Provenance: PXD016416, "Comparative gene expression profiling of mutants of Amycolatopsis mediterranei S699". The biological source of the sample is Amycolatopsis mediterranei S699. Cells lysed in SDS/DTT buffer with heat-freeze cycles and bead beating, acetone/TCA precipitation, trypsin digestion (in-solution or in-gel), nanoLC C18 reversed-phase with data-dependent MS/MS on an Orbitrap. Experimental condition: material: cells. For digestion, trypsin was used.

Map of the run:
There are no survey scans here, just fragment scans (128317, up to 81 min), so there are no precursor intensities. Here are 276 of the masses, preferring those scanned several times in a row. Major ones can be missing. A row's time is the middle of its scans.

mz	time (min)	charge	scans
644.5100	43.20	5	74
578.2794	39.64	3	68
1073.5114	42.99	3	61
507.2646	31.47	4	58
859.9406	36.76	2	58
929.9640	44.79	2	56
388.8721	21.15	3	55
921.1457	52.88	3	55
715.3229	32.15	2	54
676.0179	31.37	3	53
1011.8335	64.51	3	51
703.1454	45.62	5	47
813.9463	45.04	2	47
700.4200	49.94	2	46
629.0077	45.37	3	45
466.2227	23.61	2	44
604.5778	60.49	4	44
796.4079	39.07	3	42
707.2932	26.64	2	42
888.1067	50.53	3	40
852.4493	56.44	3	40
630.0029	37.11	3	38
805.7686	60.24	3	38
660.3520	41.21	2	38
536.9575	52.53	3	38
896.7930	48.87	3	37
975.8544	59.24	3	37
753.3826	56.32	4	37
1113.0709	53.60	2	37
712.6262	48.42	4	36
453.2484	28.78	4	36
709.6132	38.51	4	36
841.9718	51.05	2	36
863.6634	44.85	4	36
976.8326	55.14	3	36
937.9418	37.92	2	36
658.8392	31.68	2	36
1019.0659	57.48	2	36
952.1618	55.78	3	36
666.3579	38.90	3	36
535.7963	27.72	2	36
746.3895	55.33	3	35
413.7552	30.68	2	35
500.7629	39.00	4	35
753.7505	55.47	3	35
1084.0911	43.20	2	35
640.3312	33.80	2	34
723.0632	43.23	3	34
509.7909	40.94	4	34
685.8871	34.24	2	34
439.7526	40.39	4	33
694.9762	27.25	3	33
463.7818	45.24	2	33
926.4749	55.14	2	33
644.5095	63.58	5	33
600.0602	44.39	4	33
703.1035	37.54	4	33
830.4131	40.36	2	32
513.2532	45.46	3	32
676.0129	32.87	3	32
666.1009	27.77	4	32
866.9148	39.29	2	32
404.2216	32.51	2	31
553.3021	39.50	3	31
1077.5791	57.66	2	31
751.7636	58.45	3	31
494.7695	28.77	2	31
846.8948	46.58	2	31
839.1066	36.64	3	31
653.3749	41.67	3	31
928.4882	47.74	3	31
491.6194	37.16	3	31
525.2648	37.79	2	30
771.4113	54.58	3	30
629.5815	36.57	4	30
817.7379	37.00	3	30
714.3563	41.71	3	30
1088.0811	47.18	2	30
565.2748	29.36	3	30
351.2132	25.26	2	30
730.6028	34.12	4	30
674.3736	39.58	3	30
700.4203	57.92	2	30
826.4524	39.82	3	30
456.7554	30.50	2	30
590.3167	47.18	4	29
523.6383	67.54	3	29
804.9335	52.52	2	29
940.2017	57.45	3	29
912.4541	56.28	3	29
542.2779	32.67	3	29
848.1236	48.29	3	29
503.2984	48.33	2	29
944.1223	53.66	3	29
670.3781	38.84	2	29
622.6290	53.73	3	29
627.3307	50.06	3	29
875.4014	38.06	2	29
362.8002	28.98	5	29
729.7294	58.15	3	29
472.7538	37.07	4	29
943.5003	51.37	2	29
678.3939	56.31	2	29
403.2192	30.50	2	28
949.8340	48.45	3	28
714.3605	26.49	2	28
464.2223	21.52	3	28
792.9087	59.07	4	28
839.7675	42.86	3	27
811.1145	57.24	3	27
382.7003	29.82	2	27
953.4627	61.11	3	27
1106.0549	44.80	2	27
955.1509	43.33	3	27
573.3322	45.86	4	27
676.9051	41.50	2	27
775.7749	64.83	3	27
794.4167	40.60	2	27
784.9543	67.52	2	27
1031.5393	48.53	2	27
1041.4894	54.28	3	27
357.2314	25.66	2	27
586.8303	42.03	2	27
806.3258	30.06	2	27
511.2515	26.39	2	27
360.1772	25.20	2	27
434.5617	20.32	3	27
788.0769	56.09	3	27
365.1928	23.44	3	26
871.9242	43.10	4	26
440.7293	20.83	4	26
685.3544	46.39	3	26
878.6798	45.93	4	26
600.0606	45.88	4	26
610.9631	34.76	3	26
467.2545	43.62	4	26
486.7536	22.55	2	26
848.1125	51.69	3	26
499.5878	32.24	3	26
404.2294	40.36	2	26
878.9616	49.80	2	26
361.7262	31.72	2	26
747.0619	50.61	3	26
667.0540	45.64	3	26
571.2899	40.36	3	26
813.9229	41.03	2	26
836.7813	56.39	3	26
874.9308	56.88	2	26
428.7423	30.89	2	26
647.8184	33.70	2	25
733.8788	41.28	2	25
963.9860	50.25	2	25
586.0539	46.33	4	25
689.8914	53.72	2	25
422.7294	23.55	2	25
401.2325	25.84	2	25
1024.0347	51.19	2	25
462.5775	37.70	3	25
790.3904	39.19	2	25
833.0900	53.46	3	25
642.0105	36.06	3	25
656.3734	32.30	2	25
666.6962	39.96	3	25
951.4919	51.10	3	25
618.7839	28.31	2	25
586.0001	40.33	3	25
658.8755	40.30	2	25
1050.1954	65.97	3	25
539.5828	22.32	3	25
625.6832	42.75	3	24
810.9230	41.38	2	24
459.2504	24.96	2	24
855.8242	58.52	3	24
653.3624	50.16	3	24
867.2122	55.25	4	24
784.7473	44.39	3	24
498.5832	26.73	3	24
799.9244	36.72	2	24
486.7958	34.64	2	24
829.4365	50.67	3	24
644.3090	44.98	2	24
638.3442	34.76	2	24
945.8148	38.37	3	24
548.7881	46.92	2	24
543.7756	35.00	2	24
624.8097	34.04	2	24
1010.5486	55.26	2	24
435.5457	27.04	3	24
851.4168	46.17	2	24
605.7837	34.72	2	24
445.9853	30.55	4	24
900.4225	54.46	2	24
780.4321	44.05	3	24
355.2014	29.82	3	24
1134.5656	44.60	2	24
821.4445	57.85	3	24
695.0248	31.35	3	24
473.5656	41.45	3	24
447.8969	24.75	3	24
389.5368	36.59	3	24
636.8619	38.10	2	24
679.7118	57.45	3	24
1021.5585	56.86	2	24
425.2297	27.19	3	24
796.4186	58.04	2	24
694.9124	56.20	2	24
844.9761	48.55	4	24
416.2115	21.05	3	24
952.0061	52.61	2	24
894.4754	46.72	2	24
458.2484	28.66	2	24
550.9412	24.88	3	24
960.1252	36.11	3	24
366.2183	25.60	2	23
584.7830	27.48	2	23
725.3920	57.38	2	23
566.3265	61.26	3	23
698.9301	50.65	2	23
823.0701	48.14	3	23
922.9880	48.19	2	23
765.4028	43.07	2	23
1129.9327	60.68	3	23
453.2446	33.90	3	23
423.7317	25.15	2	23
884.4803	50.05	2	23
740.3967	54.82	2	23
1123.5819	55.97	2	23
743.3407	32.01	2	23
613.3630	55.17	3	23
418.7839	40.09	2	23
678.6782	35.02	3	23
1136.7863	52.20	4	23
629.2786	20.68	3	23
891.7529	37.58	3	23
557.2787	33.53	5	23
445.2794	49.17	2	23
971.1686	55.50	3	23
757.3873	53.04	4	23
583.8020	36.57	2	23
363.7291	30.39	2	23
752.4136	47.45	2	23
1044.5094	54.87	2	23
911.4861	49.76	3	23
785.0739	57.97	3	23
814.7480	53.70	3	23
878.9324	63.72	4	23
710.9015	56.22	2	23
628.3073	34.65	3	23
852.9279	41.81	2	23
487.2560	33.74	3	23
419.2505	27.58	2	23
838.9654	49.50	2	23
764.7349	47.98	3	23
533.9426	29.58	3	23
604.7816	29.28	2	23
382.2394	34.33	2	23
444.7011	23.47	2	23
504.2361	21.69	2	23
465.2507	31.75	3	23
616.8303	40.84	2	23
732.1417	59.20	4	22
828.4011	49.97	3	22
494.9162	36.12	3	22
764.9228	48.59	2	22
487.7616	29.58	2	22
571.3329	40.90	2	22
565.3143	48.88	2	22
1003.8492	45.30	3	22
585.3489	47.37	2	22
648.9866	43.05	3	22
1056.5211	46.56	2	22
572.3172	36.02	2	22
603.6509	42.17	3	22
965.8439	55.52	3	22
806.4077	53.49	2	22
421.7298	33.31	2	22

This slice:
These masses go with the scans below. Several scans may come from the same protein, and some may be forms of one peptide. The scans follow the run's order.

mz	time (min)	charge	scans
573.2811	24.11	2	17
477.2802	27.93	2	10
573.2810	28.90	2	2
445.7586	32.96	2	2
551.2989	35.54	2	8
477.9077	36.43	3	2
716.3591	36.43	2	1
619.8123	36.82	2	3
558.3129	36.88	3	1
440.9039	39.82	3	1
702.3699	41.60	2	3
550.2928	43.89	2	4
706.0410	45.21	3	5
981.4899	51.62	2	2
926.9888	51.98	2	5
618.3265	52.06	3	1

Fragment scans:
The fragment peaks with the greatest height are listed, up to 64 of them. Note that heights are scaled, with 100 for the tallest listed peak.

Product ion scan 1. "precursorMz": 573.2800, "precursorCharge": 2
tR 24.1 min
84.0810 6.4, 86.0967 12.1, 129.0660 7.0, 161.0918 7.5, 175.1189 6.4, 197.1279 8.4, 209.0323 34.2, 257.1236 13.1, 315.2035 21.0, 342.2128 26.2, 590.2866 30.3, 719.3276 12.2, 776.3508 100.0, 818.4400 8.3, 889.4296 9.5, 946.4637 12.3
Interpretation: AGAGLGESEQAR (almost certain)
Assignments: 86.0967 -> Imm-L/I, 129.0660 -> b2, 175.1189 -> y1, 257.1236 -> b4, 590.2866 -> y5, 719.3276 -> y6, 776.3508 -> y7, 889.4296 -> y8, 946.4637 -> y9

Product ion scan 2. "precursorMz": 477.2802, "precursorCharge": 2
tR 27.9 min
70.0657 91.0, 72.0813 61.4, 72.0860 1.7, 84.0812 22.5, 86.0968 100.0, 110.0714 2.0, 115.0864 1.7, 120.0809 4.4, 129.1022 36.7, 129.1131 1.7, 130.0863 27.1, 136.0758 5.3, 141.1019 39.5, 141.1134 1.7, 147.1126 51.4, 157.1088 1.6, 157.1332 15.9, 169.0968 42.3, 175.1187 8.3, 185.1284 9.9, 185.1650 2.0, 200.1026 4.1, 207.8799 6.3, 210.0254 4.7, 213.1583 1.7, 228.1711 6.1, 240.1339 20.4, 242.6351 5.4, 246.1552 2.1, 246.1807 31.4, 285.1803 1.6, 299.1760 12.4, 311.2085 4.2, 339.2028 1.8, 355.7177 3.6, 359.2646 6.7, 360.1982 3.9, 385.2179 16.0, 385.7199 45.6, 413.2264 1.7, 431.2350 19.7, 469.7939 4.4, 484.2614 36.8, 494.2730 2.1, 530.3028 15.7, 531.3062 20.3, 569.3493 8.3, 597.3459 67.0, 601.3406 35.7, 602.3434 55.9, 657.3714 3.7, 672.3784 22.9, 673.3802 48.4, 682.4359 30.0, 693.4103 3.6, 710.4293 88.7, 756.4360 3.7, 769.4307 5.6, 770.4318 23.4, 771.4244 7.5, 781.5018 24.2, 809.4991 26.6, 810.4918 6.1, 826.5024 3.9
Interpretation: LAPAAVANAR (almost certain)
Assignments: 70.0657 -> Imm-P, 72.0813 -> Imm-V, 86.0968 -> Imm-L/I, 129.1131 -> Imm-R, 157.1088 -> y1-H2O, 157.1332 -> a2, 175.1187 -> y1, 185.1284 -> b2, 240.1339 -> int(APA), 246.1552 -> y2, 339.2028 -> int(PAAV), 360.1982 -> y3, 385.2179 -> y8++, 413.2264 -> y4-H2O, 431.2350 -> y4, 530.3028 -> y5, 601.3406 -> y6, 672.3784 -> y7, 769.4307 -> y8

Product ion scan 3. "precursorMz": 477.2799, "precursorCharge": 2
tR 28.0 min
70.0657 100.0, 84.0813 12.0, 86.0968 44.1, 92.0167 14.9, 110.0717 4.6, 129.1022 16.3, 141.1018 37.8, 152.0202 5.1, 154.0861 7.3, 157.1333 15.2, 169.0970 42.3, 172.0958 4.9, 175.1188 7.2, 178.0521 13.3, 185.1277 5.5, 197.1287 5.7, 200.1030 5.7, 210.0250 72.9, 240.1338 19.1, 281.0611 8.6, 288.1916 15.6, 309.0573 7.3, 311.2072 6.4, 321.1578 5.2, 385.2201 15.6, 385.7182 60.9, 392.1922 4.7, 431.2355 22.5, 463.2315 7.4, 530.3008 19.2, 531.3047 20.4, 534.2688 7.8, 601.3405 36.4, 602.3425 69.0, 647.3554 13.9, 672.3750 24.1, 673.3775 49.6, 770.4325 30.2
The same precursor as scan 2 and at about the same time. Shared peaks include scan 2's b2, y1, y4, y5, y6, y7 and y8++.
Interpretation: LAPAAVANAR (almost certain)
Assignments: 70.0657 -> Imm-P, 86.0968 -> Imm-L/I, 157.1333 -> a2, 175.1188 -> y1, 185.1277 -> b2, 240.1338 -> int(APA), 385.2201 -> y8++, 431.2355 -> y4, 530.3008 -> y5, 601.3405 -> y6, 672.3750 -> y7

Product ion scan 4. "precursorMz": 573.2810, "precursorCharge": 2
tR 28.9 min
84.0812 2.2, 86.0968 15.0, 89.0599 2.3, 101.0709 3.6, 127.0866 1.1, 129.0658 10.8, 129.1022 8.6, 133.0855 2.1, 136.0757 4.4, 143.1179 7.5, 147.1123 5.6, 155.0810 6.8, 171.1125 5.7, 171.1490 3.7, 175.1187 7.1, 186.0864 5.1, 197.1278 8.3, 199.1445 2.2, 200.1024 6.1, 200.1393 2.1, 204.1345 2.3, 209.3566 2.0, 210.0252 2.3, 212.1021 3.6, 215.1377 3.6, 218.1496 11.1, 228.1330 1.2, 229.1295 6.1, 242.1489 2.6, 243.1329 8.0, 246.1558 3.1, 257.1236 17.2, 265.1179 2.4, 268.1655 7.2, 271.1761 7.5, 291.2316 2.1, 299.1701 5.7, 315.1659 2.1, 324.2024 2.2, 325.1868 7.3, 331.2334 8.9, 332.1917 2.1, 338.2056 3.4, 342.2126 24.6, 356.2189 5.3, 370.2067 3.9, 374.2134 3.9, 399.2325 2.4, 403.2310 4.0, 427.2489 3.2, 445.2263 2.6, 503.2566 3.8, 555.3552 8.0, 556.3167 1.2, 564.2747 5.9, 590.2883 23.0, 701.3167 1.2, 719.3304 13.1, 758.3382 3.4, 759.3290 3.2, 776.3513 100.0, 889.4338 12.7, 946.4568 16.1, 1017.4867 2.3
The same precursor as scan 1, but 5 min later. Recurring here: scan 1's b2, b4, y1, y5, y6, y7, y8 and y9.
Interpretation: AGAGLGESEQAR (almost certain)
Assignments: 86.0968 -> Imm-L/I, 101.0709 -> a2, 129.0658 -> b2, 143.1179 -> int(GL-CO), 171.1125 -> int(GL), 175.1187 -> y1, 186.0864 -> int(GAG), 200.1024 -> b3, 228.1330 -> int(GLG), 229.1295 -> y2-NH3, 242.1489 -> int(AGL), 246.1558 -> y2, 257.1236 -> b4, 299.1701 -> int(GAGL), 342.2126 -> a5, 370.2067 -> b5, 374.2134 -> y3, 445.2263 -> y8++, 503.2566 -> y4, 564.2747 -> prec-H2O++, 590.2883 -> y5, 701.3167 -> y6-H2O, 719.3304 -> y6, 758.3382 -> y7-H2O, 759.3290 -> y7-NH3, 776.3513 -> y7, 889.4338 -> y8, 946.4568 -> y9, 1017.4867 -> y10

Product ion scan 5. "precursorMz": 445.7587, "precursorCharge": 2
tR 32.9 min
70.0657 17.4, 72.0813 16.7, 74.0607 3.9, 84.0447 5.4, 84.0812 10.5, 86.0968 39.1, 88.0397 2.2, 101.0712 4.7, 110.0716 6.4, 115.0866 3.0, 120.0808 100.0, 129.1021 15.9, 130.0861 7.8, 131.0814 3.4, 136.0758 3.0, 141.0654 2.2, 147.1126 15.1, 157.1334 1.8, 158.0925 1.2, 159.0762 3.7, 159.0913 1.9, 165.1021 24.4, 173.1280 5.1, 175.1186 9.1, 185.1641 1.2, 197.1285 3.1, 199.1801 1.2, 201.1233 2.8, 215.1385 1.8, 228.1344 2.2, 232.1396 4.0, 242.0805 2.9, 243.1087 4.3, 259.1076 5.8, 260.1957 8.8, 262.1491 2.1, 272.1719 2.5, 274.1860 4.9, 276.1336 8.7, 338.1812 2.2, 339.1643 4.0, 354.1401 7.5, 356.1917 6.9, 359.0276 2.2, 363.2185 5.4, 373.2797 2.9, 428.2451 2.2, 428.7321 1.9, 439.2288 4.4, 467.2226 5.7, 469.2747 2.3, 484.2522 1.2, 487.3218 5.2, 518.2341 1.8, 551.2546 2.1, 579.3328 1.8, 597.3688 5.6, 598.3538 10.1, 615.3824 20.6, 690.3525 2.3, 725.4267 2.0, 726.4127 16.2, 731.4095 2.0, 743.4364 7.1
Interpretation: FQQNLLK (almost certain)
Assignments: 84.0447 -> Imm-Q-NH3, 84.0812 -> Imm-K-NH3, 86.0968 -> Imm-L/I, 101.0712 -> Imm-Q, 120.0808 -> Imm-F, 129.1021 -> y1-H2O, 130.0861 -> y1-NH3, 147.1126 -> y1, 228.1344 -> int(NL), 243.1087 -> int(QN), 259.1076 -> b2-NH3, 260.1957 -> y2, 276.1336 -> b2, 356.1917 -> int(QNL), 373.2797 -> y3, 469.2747 -> int(QNLL), 484.2522 -> int(QQNL), 487.3218 -> y4, 518.2341 -> b4, 598.3538 -> y5-NH3, 615.3824 -> y5, 726.4127 -> y6-NH3, 743.4364 -> y6

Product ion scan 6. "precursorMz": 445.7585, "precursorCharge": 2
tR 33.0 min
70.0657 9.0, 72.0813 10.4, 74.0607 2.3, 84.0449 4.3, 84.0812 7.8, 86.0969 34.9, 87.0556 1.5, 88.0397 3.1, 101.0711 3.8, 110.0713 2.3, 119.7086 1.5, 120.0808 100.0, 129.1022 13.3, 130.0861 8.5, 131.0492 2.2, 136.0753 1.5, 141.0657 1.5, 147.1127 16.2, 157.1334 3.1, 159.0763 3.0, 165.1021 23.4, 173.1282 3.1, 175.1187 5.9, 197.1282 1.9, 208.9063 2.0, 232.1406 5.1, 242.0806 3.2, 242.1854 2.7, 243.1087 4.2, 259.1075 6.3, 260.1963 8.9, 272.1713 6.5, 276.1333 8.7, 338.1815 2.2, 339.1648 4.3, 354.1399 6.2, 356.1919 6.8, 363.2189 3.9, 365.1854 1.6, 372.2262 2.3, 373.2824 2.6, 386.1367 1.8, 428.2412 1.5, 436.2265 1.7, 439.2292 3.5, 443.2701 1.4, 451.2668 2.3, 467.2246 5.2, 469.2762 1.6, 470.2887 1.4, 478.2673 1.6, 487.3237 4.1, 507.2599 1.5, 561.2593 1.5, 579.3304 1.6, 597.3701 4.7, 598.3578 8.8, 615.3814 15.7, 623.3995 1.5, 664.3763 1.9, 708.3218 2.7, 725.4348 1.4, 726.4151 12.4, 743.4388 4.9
Same precursor as scan 5 and at about the same time. Recurring here: that scan's b2, y1, y2, y3, y4, y5 and y6.
Interpretation: FQQNLLK (almost certain)
Assignments: 84.0449 -> Imm-Q-NH3, 84.0812 -> Imm-K-NH3, 86.0969 -> Imm-L/I, 87.0556 -> Imm-N, 101.0711 -> Imm-Q, 120.0808 -> Imm-F, 129.1022 -> y1-H2O, 130.0861 -> y1-NH3, 147.1127 -> y1, 242.1854 -> y2-H2O, 243.1087 -> int(QN), 259.1075 -> b2-NH3, 260.1963 -> y2, 276.1333 -> b2, 356.1919 -> int(QNL), 372.2262 -> y6++, 373.2824 -> y3, 469.2762 -> int(QNLL), 487.3237 -> y4, 598.3578 -> y5-NH3, 615.3814 -> y5, 726.4151 -> y6-NH3, 743.4388 -> y6

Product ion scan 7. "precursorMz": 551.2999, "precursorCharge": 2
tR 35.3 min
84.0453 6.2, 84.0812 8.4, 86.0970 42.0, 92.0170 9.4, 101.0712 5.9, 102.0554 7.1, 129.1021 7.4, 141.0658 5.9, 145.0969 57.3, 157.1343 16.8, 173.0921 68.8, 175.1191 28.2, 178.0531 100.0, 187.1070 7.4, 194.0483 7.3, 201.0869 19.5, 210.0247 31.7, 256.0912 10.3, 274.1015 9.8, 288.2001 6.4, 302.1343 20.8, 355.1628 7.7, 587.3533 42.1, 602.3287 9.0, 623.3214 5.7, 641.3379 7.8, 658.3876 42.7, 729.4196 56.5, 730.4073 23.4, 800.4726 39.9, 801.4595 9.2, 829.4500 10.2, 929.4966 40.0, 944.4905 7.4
Interpretation: TAEAAAGLLER (almost certain)
Assignments: 84.0453 -> Imm-E-H2O, 86.0970 -> Imm-L/I, 102.0554 -> Imm-E, 145.0969 -> a2, 173.0921 -> b2, 175.1191 -> y1, 201.0869 -> int(AE), 302.1343 -> b3, 355.1628 -> b4-H2O, 587.3533 -> y5, 658.3876 -> y6, 729.4196 -> y7, 800.4726 -> y8, 929.4966 -> y9

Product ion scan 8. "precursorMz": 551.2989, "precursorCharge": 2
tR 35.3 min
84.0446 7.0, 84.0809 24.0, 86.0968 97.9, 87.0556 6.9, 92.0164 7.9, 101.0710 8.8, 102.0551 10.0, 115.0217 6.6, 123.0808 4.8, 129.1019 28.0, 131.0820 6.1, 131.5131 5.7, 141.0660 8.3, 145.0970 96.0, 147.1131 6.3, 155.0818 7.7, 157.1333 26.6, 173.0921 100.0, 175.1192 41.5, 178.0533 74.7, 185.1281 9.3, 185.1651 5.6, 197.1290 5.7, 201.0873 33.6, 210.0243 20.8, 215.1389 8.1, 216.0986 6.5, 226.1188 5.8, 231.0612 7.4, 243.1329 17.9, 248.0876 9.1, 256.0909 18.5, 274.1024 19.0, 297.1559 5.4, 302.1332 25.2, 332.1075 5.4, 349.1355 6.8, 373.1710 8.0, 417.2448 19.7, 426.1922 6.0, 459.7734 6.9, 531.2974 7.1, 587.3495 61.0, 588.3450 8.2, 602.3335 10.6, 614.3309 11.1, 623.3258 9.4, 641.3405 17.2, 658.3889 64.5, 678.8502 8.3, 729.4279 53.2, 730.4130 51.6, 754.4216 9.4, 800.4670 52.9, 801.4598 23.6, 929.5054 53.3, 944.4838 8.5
The same precursor as scan 7 and at about the same time. Recurring here: scan 7's b2, b3, y1, y5, y6, y7, y8 and y9.
Interpretation: TAEAAAGLLER (almost certain)
Assignments: 84.0446 -> Imm-E-H2O, 86.0968 -> Imm-L/I, 102.0551 -> Imm-E, 145.0970 -> a2, 155.0818 -> b2-H2O, 173.0921 -> b2, 175.1192 -> y1, 201.0873 -> int(AE), 215.1389 -> int(LE-CO), 243.1329 -> int(LE), 302.1332 -> b3, 373.1710 -> b4, 417.2448 -> y3, 426.1922 -> b5-H2O, 587.3495 -> y5, 658.3889 -> y6, 729.4279 -> y7, 800.4670 -> y8, 929.5054 -> y9

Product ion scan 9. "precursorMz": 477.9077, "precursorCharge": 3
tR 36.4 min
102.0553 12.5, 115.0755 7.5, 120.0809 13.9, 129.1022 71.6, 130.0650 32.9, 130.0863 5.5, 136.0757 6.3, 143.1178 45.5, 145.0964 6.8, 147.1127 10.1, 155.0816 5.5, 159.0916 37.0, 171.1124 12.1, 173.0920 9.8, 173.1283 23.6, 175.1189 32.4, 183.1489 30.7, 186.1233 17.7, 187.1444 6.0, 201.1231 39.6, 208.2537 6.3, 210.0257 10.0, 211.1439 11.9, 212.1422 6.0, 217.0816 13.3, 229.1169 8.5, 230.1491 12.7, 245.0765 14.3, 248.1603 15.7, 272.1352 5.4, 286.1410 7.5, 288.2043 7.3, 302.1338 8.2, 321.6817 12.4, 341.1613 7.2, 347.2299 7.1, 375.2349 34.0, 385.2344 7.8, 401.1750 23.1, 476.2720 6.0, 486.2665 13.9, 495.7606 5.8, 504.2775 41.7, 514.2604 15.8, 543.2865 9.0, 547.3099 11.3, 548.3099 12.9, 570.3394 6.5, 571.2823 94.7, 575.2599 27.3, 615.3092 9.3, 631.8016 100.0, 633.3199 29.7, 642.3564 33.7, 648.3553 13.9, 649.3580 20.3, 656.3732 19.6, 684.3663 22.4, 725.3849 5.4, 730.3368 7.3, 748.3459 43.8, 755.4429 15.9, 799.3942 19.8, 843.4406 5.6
Interpretation: RDELGLDEESLR (almost certain)
Assignments: 102.0553 -> Imm-E, 175.1189 -> y1, 272.1352 -> b2, 286.1410 -> int(GLD), 288.2043 -> y2, 375.2349 -> y3, 401.1750 -> b3, 486.2665 -> y4-H2O, 504.2775 -> y4, 514.2604 -> b4, 543.2865 -> a5, 571.2823 -> b5, 615.3092 -> y5-H2O, 633.3199 -> y5, 656.3732 -> a6, 684.3663 -> b6, 730.3368 -> y6-H2O, 748.3459 -> y6, 799.3942 -> b7
Likely also present: TKPLPGWTAEVTK, 3+, precursor 476.60. Ions: 147.1127 -> y1, 230.1491 -> b2, 248.1603 -> y2, 347.2299 -> y3, 476.2720 -> y4, 547.3099 -> y5, 648.3553 -> y6

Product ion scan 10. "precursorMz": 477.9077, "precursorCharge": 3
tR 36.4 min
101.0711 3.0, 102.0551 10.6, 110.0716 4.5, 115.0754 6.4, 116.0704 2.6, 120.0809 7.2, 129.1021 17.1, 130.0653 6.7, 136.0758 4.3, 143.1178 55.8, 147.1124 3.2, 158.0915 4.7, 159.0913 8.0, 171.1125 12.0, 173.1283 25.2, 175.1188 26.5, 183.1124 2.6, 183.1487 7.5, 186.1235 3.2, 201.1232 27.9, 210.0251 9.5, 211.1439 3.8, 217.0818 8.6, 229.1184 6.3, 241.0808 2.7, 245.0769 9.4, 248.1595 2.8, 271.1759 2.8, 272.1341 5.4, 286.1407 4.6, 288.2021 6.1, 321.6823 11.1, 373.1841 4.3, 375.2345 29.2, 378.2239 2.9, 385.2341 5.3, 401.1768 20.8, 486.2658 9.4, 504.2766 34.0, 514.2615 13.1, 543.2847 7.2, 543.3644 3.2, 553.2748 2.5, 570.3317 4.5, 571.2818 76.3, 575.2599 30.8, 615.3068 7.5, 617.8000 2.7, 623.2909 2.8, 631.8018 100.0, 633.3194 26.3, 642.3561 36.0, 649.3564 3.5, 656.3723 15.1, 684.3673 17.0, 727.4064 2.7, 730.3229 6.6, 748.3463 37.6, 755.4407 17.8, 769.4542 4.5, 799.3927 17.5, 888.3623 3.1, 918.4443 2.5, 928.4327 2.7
The same precursor as scan 9 and at about the same time. Shared peaks include that scan's b6, b7, y1, y2, y3, y4, y5 and y6.
Interpretation: RDELGLDEESLR (almost certain)
Assignments: 102.0551 -> Imm-E, 143.1178 -> int(LG-CO), 158.0915 -> y1-NH3, 171.1125 -> int(LG), 173.1283 -> int(SL-CO), 175.1188 -> y1, 183.1124 -> int(SL-H2O), 201.1232 -> int(SL), 217.0818 -> int(ES), 229.1184 -> int(LD), 245.0769 -> int(DE), 271.1759 -> y2-NH3, 272.1341 -> b2, 286.1407 -> int(GLD), 288.2021 -> y2, 373.1841 -> a3, 375.2345 -> y3, 401.1768 -> b3, 486.2658 -> y4-H2O, 504.2766 -> y4, 514.2615 -> b4, 543.2847 -> a5, 553.2748 -> b5-H2O, 571.2818 -> b5, 615.3068 -> y5-H2O, 633.3194 -> y5, 656.3723 -> a6, 684.3673 -> b6, 748.3463 -> y6, 799.3927 -> b7, 918.4443 -> y8, 928.4327 -> b8

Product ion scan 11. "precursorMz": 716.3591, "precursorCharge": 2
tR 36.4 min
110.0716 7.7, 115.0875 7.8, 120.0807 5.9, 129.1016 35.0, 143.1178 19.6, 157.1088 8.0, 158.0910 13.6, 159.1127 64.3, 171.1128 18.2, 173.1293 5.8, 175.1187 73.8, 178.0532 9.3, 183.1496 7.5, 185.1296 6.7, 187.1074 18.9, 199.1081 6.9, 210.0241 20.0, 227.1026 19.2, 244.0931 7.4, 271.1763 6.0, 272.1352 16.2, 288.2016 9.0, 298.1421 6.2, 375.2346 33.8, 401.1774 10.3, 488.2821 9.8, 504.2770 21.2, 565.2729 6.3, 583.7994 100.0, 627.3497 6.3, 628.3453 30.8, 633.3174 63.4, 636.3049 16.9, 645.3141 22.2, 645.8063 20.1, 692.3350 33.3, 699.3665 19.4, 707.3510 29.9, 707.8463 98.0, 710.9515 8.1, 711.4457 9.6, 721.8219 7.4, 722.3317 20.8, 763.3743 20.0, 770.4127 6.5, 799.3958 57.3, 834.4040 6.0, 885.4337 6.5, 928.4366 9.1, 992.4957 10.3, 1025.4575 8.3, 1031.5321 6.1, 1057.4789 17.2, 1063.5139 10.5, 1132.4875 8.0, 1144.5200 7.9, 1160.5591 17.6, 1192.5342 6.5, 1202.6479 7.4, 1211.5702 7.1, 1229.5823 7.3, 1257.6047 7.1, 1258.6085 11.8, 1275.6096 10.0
Same neutral mass as scan 9, at another charge and at about the same time. Recurring here: scan 9's b2, b3, b7, y1, y2, y3, y4 and y5.
Interpretation: RDELGLDEESLR (almost certain)
Assignments: 143.1178 -> int(LG-CO), 157.1088 -> y1-H2O, 158.0910 -> y1-NH3, 171.1128 -> int(LG), 175.1187 -> y1, 271.1763 -> y2-NH3, 272.1352 -> b2, 288.2016 -> y2, 375.2346 -> y3, 401.1774 -> b3, 504.2770 -> y4, 633.3174 -> y5, 707.3510 -> prec-H2O++, 707.8463 -> prec-NH3++, 799.3958 -> b7, 928.4366 -> b8, 1031.5321 -> y9, 1057.4789 -> b9, 1144.5200 -> b10, 1160.5591 -> y10, 1257.6047 -> b11, 1275.6096 -> y11

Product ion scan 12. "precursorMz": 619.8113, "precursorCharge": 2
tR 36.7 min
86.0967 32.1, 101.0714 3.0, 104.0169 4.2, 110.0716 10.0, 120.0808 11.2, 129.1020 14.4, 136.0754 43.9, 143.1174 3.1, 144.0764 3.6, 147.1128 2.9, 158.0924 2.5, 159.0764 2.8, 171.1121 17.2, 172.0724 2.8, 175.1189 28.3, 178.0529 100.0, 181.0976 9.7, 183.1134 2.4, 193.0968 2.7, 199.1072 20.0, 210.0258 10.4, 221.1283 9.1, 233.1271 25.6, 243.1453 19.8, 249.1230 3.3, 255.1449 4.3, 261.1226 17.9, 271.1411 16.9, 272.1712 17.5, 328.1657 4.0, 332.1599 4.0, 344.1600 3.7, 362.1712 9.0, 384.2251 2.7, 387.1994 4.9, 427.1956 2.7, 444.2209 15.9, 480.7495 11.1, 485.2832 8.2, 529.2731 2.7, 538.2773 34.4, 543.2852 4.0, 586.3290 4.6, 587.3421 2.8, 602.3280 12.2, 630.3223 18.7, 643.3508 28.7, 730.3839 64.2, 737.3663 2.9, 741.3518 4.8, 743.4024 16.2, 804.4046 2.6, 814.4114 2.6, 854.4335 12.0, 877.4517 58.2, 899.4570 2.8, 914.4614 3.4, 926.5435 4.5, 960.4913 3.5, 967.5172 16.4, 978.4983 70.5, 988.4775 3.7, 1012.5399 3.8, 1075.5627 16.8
Interpretation: YPTFSGTNVPR (almost certain)
Assignments: 120.0808 -> Imm-F, 136.0754 -> Imm-Y, 158.0924 -> y1-NH3, 159.0764 -> int(GT), 171.1121 -> int(PT-CO), 175.1189 -> y1, 181.0976 -> int(PT-H2O), 199.1072 -> int(PT), 221.1283 -> int(TF-CO), 233.1271 -> a2, 249.1230 -> int(TF), 255.1449 -> y2-NH3, 261.1226 -> b2, 272.1712 -> y2, 344.1600 -> b3-H2O, 362.1712 -> b3, 480.7495 -> y9-H2O++, 485.2832 -> y4, 529.2731 -> y10-H2O++, 538.2773 -> y10++, 586.3290 -> y5, 643.3508 -> y6, 730.3839 -> y7, 877.4517 -> y8, 960.4913 -> y9-H2O, 978.4983 -> y9
Likely also present: IKEAGEGEVTVISVGPDR, 3+, precursor 619.33. Ions: 387.1994 -> y3, 444.2209 -> y4, 543.2852 -> y5, 630.3223 -> y6, 743.4024 -> y7

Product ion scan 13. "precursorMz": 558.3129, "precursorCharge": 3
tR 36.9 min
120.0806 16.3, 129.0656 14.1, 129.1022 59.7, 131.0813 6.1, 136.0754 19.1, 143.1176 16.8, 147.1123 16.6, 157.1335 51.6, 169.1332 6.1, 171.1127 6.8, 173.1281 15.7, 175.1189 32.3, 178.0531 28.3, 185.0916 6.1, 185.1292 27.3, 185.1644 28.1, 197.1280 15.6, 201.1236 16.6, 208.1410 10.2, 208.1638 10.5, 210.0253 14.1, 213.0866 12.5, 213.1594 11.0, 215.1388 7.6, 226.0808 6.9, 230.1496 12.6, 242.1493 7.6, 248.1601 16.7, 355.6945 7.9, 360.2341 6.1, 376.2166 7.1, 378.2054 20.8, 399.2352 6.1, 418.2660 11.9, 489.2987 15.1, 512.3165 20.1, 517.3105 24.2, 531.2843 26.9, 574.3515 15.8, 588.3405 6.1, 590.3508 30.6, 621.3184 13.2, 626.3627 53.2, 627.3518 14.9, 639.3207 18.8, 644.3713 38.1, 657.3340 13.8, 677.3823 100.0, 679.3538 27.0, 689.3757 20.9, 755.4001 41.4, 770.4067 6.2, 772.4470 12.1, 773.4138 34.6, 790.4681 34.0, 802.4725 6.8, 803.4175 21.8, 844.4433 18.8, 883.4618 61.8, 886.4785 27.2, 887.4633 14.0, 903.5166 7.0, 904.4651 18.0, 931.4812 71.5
Interpretation: LRELNEQLSTLQTK (almost certain)
Assignments: 129.1022 -> y1-H2O, 147.1123 -> y1, 230.1496 -> y2-H2O, 248.1601 -> y2, 376.2166 -> y3, 378.2054 -> b6++, 399.2352 -> b3, 489.2987 -> y4, 512.3165 -> b4, 590.3508 -> y5, 626.3627 -> b5, 677.3823 -> y6, 755.4001 -> b6, 772.4470 -> y7-H2O, 790.4681 -> y7, 883.4618 -> b7
Likely also present: ALSAELAEGVR, 2+, precursor 558.31. Ions: 175.1189 -> y1, 185.1292 -> b2, 531.2843 -> y5, 644.3713 -> y6, 773.4138 -> y7, 931.4812 -> y9

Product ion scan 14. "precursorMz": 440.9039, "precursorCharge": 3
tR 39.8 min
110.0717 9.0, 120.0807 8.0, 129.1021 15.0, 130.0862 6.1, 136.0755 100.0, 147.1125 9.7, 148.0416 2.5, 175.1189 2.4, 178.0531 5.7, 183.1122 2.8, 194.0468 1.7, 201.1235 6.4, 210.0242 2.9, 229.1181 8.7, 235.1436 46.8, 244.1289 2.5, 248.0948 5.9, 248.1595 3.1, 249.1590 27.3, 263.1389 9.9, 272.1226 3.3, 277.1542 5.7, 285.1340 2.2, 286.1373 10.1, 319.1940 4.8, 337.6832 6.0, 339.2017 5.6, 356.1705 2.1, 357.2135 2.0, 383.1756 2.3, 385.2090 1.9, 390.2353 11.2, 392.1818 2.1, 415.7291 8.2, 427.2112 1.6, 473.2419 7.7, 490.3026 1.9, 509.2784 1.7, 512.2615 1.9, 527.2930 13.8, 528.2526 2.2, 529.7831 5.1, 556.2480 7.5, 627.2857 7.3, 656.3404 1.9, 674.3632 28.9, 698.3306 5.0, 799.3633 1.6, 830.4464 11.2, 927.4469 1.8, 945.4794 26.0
Interpretation: VYLDGVFHAATK (almost certain)
Assignments: 110.0717 -> Imm-H, 120.0807 -> Imm-F, 129.1021 -> y1-H2O, 130.0862 -> y1-NH3, 136.0755 -> Imm-Y, 147.1125 -> y1, 201.1235 -> int(LD-CO), 229.1181 -> int(LD), 235.1436 -> a2, 244.1289 -> int(AAT), 248.1595 -> y2, 249.1590 -> int(YL-CO), 263.1389 -> b2, 272.1226 -> int(DGV), 277.1542 -> int(YL), 285.1340 -> int(FH), 286.1373 -> int(LDG), 319.1940 -> y3, 337.6832 -> y6++, 356.1705 -> int(FHA), 385.2090 -> int(LDGV), 390.2353 -> y4, 392.1818 -> int(YLD), 415.7291 -> y8++, 427.2112 -> int(FHAA), 473.2419 -> y9++, 509.2784 -> y5-H2O, 527.2930 -> y5, 529.7831 -> y10++, 674.3632 -> y6, 830.4464 -> y8, 945.4794 -> y9

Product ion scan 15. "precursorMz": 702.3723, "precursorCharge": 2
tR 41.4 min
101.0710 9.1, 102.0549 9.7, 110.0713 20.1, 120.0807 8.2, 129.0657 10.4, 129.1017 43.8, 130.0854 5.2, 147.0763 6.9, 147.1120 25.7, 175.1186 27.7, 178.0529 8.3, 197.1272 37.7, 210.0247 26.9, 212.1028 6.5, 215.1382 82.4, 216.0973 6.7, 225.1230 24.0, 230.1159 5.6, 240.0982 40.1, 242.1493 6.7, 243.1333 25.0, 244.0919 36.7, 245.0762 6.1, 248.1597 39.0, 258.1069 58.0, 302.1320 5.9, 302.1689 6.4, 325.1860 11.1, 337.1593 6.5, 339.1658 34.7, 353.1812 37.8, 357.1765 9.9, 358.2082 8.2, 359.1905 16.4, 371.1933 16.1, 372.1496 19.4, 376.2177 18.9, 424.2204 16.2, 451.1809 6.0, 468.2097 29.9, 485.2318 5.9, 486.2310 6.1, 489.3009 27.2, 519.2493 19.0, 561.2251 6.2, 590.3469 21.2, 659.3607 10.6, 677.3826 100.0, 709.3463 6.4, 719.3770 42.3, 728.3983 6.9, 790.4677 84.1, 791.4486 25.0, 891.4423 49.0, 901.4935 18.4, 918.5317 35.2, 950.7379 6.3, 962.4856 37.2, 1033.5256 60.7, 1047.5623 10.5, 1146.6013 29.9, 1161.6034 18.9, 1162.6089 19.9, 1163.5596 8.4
Relative to scan 13, the neutral mass is about 269.19 Da lighter. Shared peaks include scan 13's y1, y2, y3, y4, y5, y6 and y7. Shifted by that mass: scan 13's b4 to 243.1333 (b2 here), b5 to 357.1765 (b3 here).
Interpretation: ELNEQLSTLQTK (almost certain)
Assignments: 101.0710 -> Imm-Q, 102.0549 -> a1, 129.1017 -> y1-H2O, 130.0854 -> y1-NH3, 147.1120 -> y1, 215.1382 -> a2, 216.0973 -> int(NE-CO), 225.1230 -> b2-H2O, 242.1493 -> int(QL), 243.1333 -> b2, 244.0919 -> int(NE), 248.1597 -> y2, 302.1689 -> int(LST), 339.1658 -> b3-H2O, 357.1765 -> b3, 358.2082 -> y3-H2O, 359.1905 -> y3-NH3, 372.1496 -> int(NEQ), 376.2177 -> y3, 468.2097 -> b4-H2O, 485.2318 -> int(LNEQ), 489.3009 -> y4, 590.3469 -> y5, 659.3607 -> y6-H2O, 677.3826 -> y6, 709.3463 -> b6-H2O, 790.4677 -> y7, 901.4935 -> y8-NH3, 918.5317 -> y8, 1047.5623 -> y9, 1161.6034 -> y10, 1162.6089 -> y10 isotope
Likely also present: EQIAATASISAADR, 2+, precursor 702.36. Ions: 175.1186 -> y1, 258.1069 -> b2, 371.1933 -> b3, 519.2493 -> y5, 962.4856 -> y10, 1033.5256 -> y11, 1146.6013 -> y12

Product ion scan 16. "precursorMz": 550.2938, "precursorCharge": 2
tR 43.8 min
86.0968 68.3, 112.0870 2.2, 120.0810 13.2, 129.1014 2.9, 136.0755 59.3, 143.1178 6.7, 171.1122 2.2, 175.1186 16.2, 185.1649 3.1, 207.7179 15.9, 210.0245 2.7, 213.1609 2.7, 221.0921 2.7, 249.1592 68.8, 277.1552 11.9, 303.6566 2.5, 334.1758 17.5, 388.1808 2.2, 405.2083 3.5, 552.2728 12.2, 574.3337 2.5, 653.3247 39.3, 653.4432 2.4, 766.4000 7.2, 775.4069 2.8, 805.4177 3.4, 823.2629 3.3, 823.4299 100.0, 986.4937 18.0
Interpretation: LYGLTFTER (almost certain)
Assignments: 86.0968 -> Imm-L/I, 112.0870 -> Imm-R-NH3, 120.0810 -> Imm-F, 136.0755 -> Imm-Y, 143.1178 -> int(GL-CO), 171.1122 -> int(GL), 175.1186 -> y1, 221.0921 -> int(YG), 249.1592 -> a2, 277.1552 -> b2, 334.1758 -> b3, 388.1808 -> y3-NH3, 405.2083 -> y3, 552.2728 -> y4, 653.3247 -> y5, 805.4177 -> y7-H2O, 823.4299 -> y7, 986.4937 -> y8

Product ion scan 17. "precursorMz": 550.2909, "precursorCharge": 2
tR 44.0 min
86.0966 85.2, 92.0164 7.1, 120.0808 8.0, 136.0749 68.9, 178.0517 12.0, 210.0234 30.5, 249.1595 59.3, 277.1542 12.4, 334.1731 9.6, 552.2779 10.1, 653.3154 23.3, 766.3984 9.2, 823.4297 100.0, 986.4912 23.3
The same precursor as scan 16 and at about the same time. Shared peaks include scan 16's b2, b3, y4, y5, y7 and y8.
Interpretation: LYGLTFTER (almost certain)
Assignments: 86.0966 -> Imm-L/I, 120.0808 -> Imm-F, 136.0749 -> Imm-Y, 249.1595 -> a2, 277.1542 -> b2, 334.1731 -> b3, 552.2779 -> y4, 653.3154 -> y5, 766.3984 -> y6, 823.4297 -> y7, 986.4912 -> y8

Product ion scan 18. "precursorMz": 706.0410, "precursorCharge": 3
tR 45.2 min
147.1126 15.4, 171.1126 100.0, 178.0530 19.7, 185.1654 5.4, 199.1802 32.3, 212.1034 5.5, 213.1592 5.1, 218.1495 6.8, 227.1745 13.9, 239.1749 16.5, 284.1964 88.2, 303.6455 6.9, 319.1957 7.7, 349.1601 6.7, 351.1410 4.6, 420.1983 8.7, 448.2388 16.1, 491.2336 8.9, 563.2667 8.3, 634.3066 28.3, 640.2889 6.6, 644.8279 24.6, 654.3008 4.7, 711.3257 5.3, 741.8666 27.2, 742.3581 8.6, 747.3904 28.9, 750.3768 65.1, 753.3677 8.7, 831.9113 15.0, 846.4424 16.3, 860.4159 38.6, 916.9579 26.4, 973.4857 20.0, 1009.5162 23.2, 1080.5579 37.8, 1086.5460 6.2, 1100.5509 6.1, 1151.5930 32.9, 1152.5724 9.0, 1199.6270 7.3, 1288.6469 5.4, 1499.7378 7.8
Interpretation: AVLLGYPNHAAYVIADETAK (almost certain)
Assignments: 147.1126 -> y1, 171.1126 -> b2, 185.1654 -> int(VL-CO), 199.1802 -> int(LL-CO), 212.1034 -> int(PN), 213.1592 -> int(VL), 218.1495 -> y2, 227.1745 -> int(LL), 284.1964 -> b3, 319.1957 -> y3, 349.1601 -> int(PNH), 420.1983 -> int(PNHA), 448.2388 -> y4, 491.2336 -> int(PNHAA), 563.2667 -> y5, 634.3066 -> y6, 644.8279 -> y12++, 654.3008 -> int(PNHAAY), 741.8666 -> y14-NH3++, 747.3904 -> y7, 750.3768 -> y14++, 831.9113 -> y15++, 846.4424 -> y8, 860.4159 -> y16++, 916.9579 -> y17++, 1009.5162 -> y9, 1080.5579 -> y10, 1151.5930 -> y11, 1288.6469 -> y12, 1499.7378 -> y14

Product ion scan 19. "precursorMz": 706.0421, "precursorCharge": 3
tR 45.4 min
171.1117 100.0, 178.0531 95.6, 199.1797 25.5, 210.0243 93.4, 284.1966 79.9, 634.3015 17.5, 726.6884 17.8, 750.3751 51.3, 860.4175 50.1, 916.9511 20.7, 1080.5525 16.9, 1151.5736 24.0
Same precursor as scan 18 and at about the same time. Shared peaks include scan 18's b2, b3, y6, y10, y14++, y16++ and y17++.
Interpretation: AVLLGYPNHAAYVIADETAK (highly likely)
Assignments: 171.1117 -> b2, 284.1966 -> b3, 634.3015 -> y6, 750.3751 -> y14++, 860.4175 -> y16++, 916.9511 -> y17++, 1080.5525 -> y10

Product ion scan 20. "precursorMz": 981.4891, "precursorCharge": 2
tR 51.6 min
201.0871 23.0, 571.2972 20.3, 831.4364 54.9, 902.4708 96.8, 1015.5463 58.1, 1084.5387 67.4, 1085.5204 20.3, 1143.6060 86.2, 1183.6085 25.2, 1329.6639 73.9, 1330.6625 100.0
Interpretation: AELDGFGEGAIATAAEAAAAR (highly likely)
Assignments: 201.0871 -> b2, 831.4364 -> y9, 902.4708 -> y10, 1015.5463 -> y11, 1143.6060 -> y13, 1329.6639 -> y15, 1330.6625 -> y15 isotope

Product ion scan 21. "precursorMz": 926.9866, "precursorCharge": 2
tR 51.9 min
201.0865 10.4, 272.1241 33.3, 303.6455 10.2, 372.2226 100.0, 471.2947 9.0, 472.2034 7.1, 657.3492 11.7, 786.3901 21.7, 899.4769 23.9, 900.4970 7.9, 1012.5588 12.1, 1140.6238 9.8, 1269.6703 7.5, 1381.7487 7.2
Interpretation: AEAAELQQLLEADVPGAK (almost certain)
Assignments: 201.0865 -> b2, 272.1241 -> b3, 372.2226 -> y4, 471.2947 -> y5, 472.2034 -> b5, 657.3492 -> y7, 786.3901 -> y8, 899.4769 -> y9, 1012.5588 -> y10, 1140.6238 -> y11, 1381.7487 -> y13

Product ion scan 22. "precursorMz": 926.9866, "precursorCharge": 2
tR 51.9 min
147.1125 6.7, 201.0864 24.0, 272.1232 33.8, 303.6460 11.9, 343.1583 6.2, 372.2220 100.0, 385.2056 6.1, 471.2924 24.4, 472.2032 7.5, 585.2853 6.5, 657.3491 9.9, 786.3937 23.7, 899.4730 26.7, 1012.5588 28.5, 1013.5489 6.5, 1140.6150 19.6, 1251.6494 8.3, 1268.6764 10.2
The same precursor as scan 21 and at about the same time. Shared peaks include that scan's b5, y4, y5, y7, y8, y9, y10 and y11.
Interpretation: AEAAELQQLLEADVPGAK (almost certain)
Assignments: 147.1125 -> y1, 201.0864 -> b2, 272.1232 -> b3, 343.1583 -> b4, 372.2220 -> y4, 385.2056 -> int(AAEL), 471.2924 -> y5, 472.2032 -> b5, 585.2853 -> b6, 657.3491 -> y7, 786.3937 -> y8, 899.4730 -> y9, 1012.5588 -> y10, 1140.6150 -> y11, 1251.6494 -> y12-NH3, 1268.6764 -> y12

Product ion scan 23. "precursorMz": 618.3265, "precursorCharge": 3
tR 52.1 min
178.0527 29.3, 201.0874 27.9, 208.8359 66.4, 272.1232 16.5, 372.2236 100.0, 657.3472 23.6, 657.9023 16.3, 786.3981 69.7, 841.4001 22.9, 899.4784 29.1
Same neutral mass as scan 21, at another charge and at about the same time. Shared peaks include scan 21's b2, b3, y4, y7, y8 and y9.
Interpretation: AEAAELQQLLEADVPGAK (highly likely)
Assignments: 201.0874 -> b2, 272.1232 -> b3, 372.2236 -> y4, 657.3472 -> y7, 786.3981 -> y8, 841.4001 -> b8, 899.4784 -> y9

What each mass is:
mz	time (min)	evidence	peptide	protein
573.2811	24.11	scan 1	AGAGLGESEQAR	Peptidyl-dipeptidase Dcp (A0A9R0NYY4)
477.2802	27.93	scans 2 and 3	LAPAAVANAR	Peptidyl-dipeptidase Dcp (A0A9R0NYY4)
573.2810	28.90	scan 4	AGAGLGESEQAR	Peptidyl-dipeptidase Dcp (A0A9R0NYY4)
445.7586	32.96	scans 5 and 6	FQQNLLK	Peptidyl-dipeptidase Dcp (A0A9R0NYY4)
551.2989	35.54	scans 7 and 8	TAEAAAGLLER	Peptidyl-dipeptidase Dcp (A0A9R0NYY4)
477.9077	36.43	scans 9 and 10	RDELGLDEESLR	Peptidyl-dipeptidase Dcp (A0A9R0NYY4)
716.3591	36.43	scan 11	RDELGLDEESLR	Peptidyl-dipeptidase Dcp (A0A9R0NYY4)
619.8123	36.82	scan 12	YPTFSGTNVPR	Peptidyl-dipeptidase Dcp (A0A9R0NYY4)
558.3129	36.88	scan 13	LRELNEQLSTLQTK	Peptidyl-dipeptidase Dcp (A0A9R0NYY4)
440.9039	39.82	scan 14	VYLDGVFHAATK	Peptidyl-dipeptidase Dcp (A0A9R0NYY4)
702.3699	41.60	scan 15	ELNEQLSTLQTK	Peptidyl-dipeptidase Dcp (A0A9R0NYY4)
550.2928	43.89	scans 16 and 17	LYGLTFTER	Peptidyl-dipeptidase Dcp (A0A9R0NYY4)
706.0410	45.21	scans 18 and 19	AVLLGYPNHAAYVIADETAK	Peptidyl-dipeptidase Dcp (A0A9R0NYY4)
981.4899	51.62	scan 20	AELDGFGEGAIATAAEAAAAR	Peptidyl-dipeptidase Dcp (A0A9R0NYY4)
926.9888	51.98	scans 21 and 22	AEAAELQQLLEADVPGAK	Peptidyl-dipeptidase Dcp (A0A9R0NYY4)
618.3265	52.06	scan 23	AEAAELQQLLEADVPGAK	Peptidyl-dipeptidase Dcp (A0A9R0NYY4)

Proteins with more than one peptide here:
- Scans 1, 2, 3, 4, 5, 6, 7, 8, 9, 10, 11, 12, 13, 14, 15, 16, 17, 18, 19, 20, 21, 22 and 23: 13 peptides of Peptidyl-dipeptidase Dcp (RAM_23615, A0A9R0NYY4). These scans cover residues 124-135, 147-179, 192-212, 275-333, 367-387 and 487-497 of its 684 residues.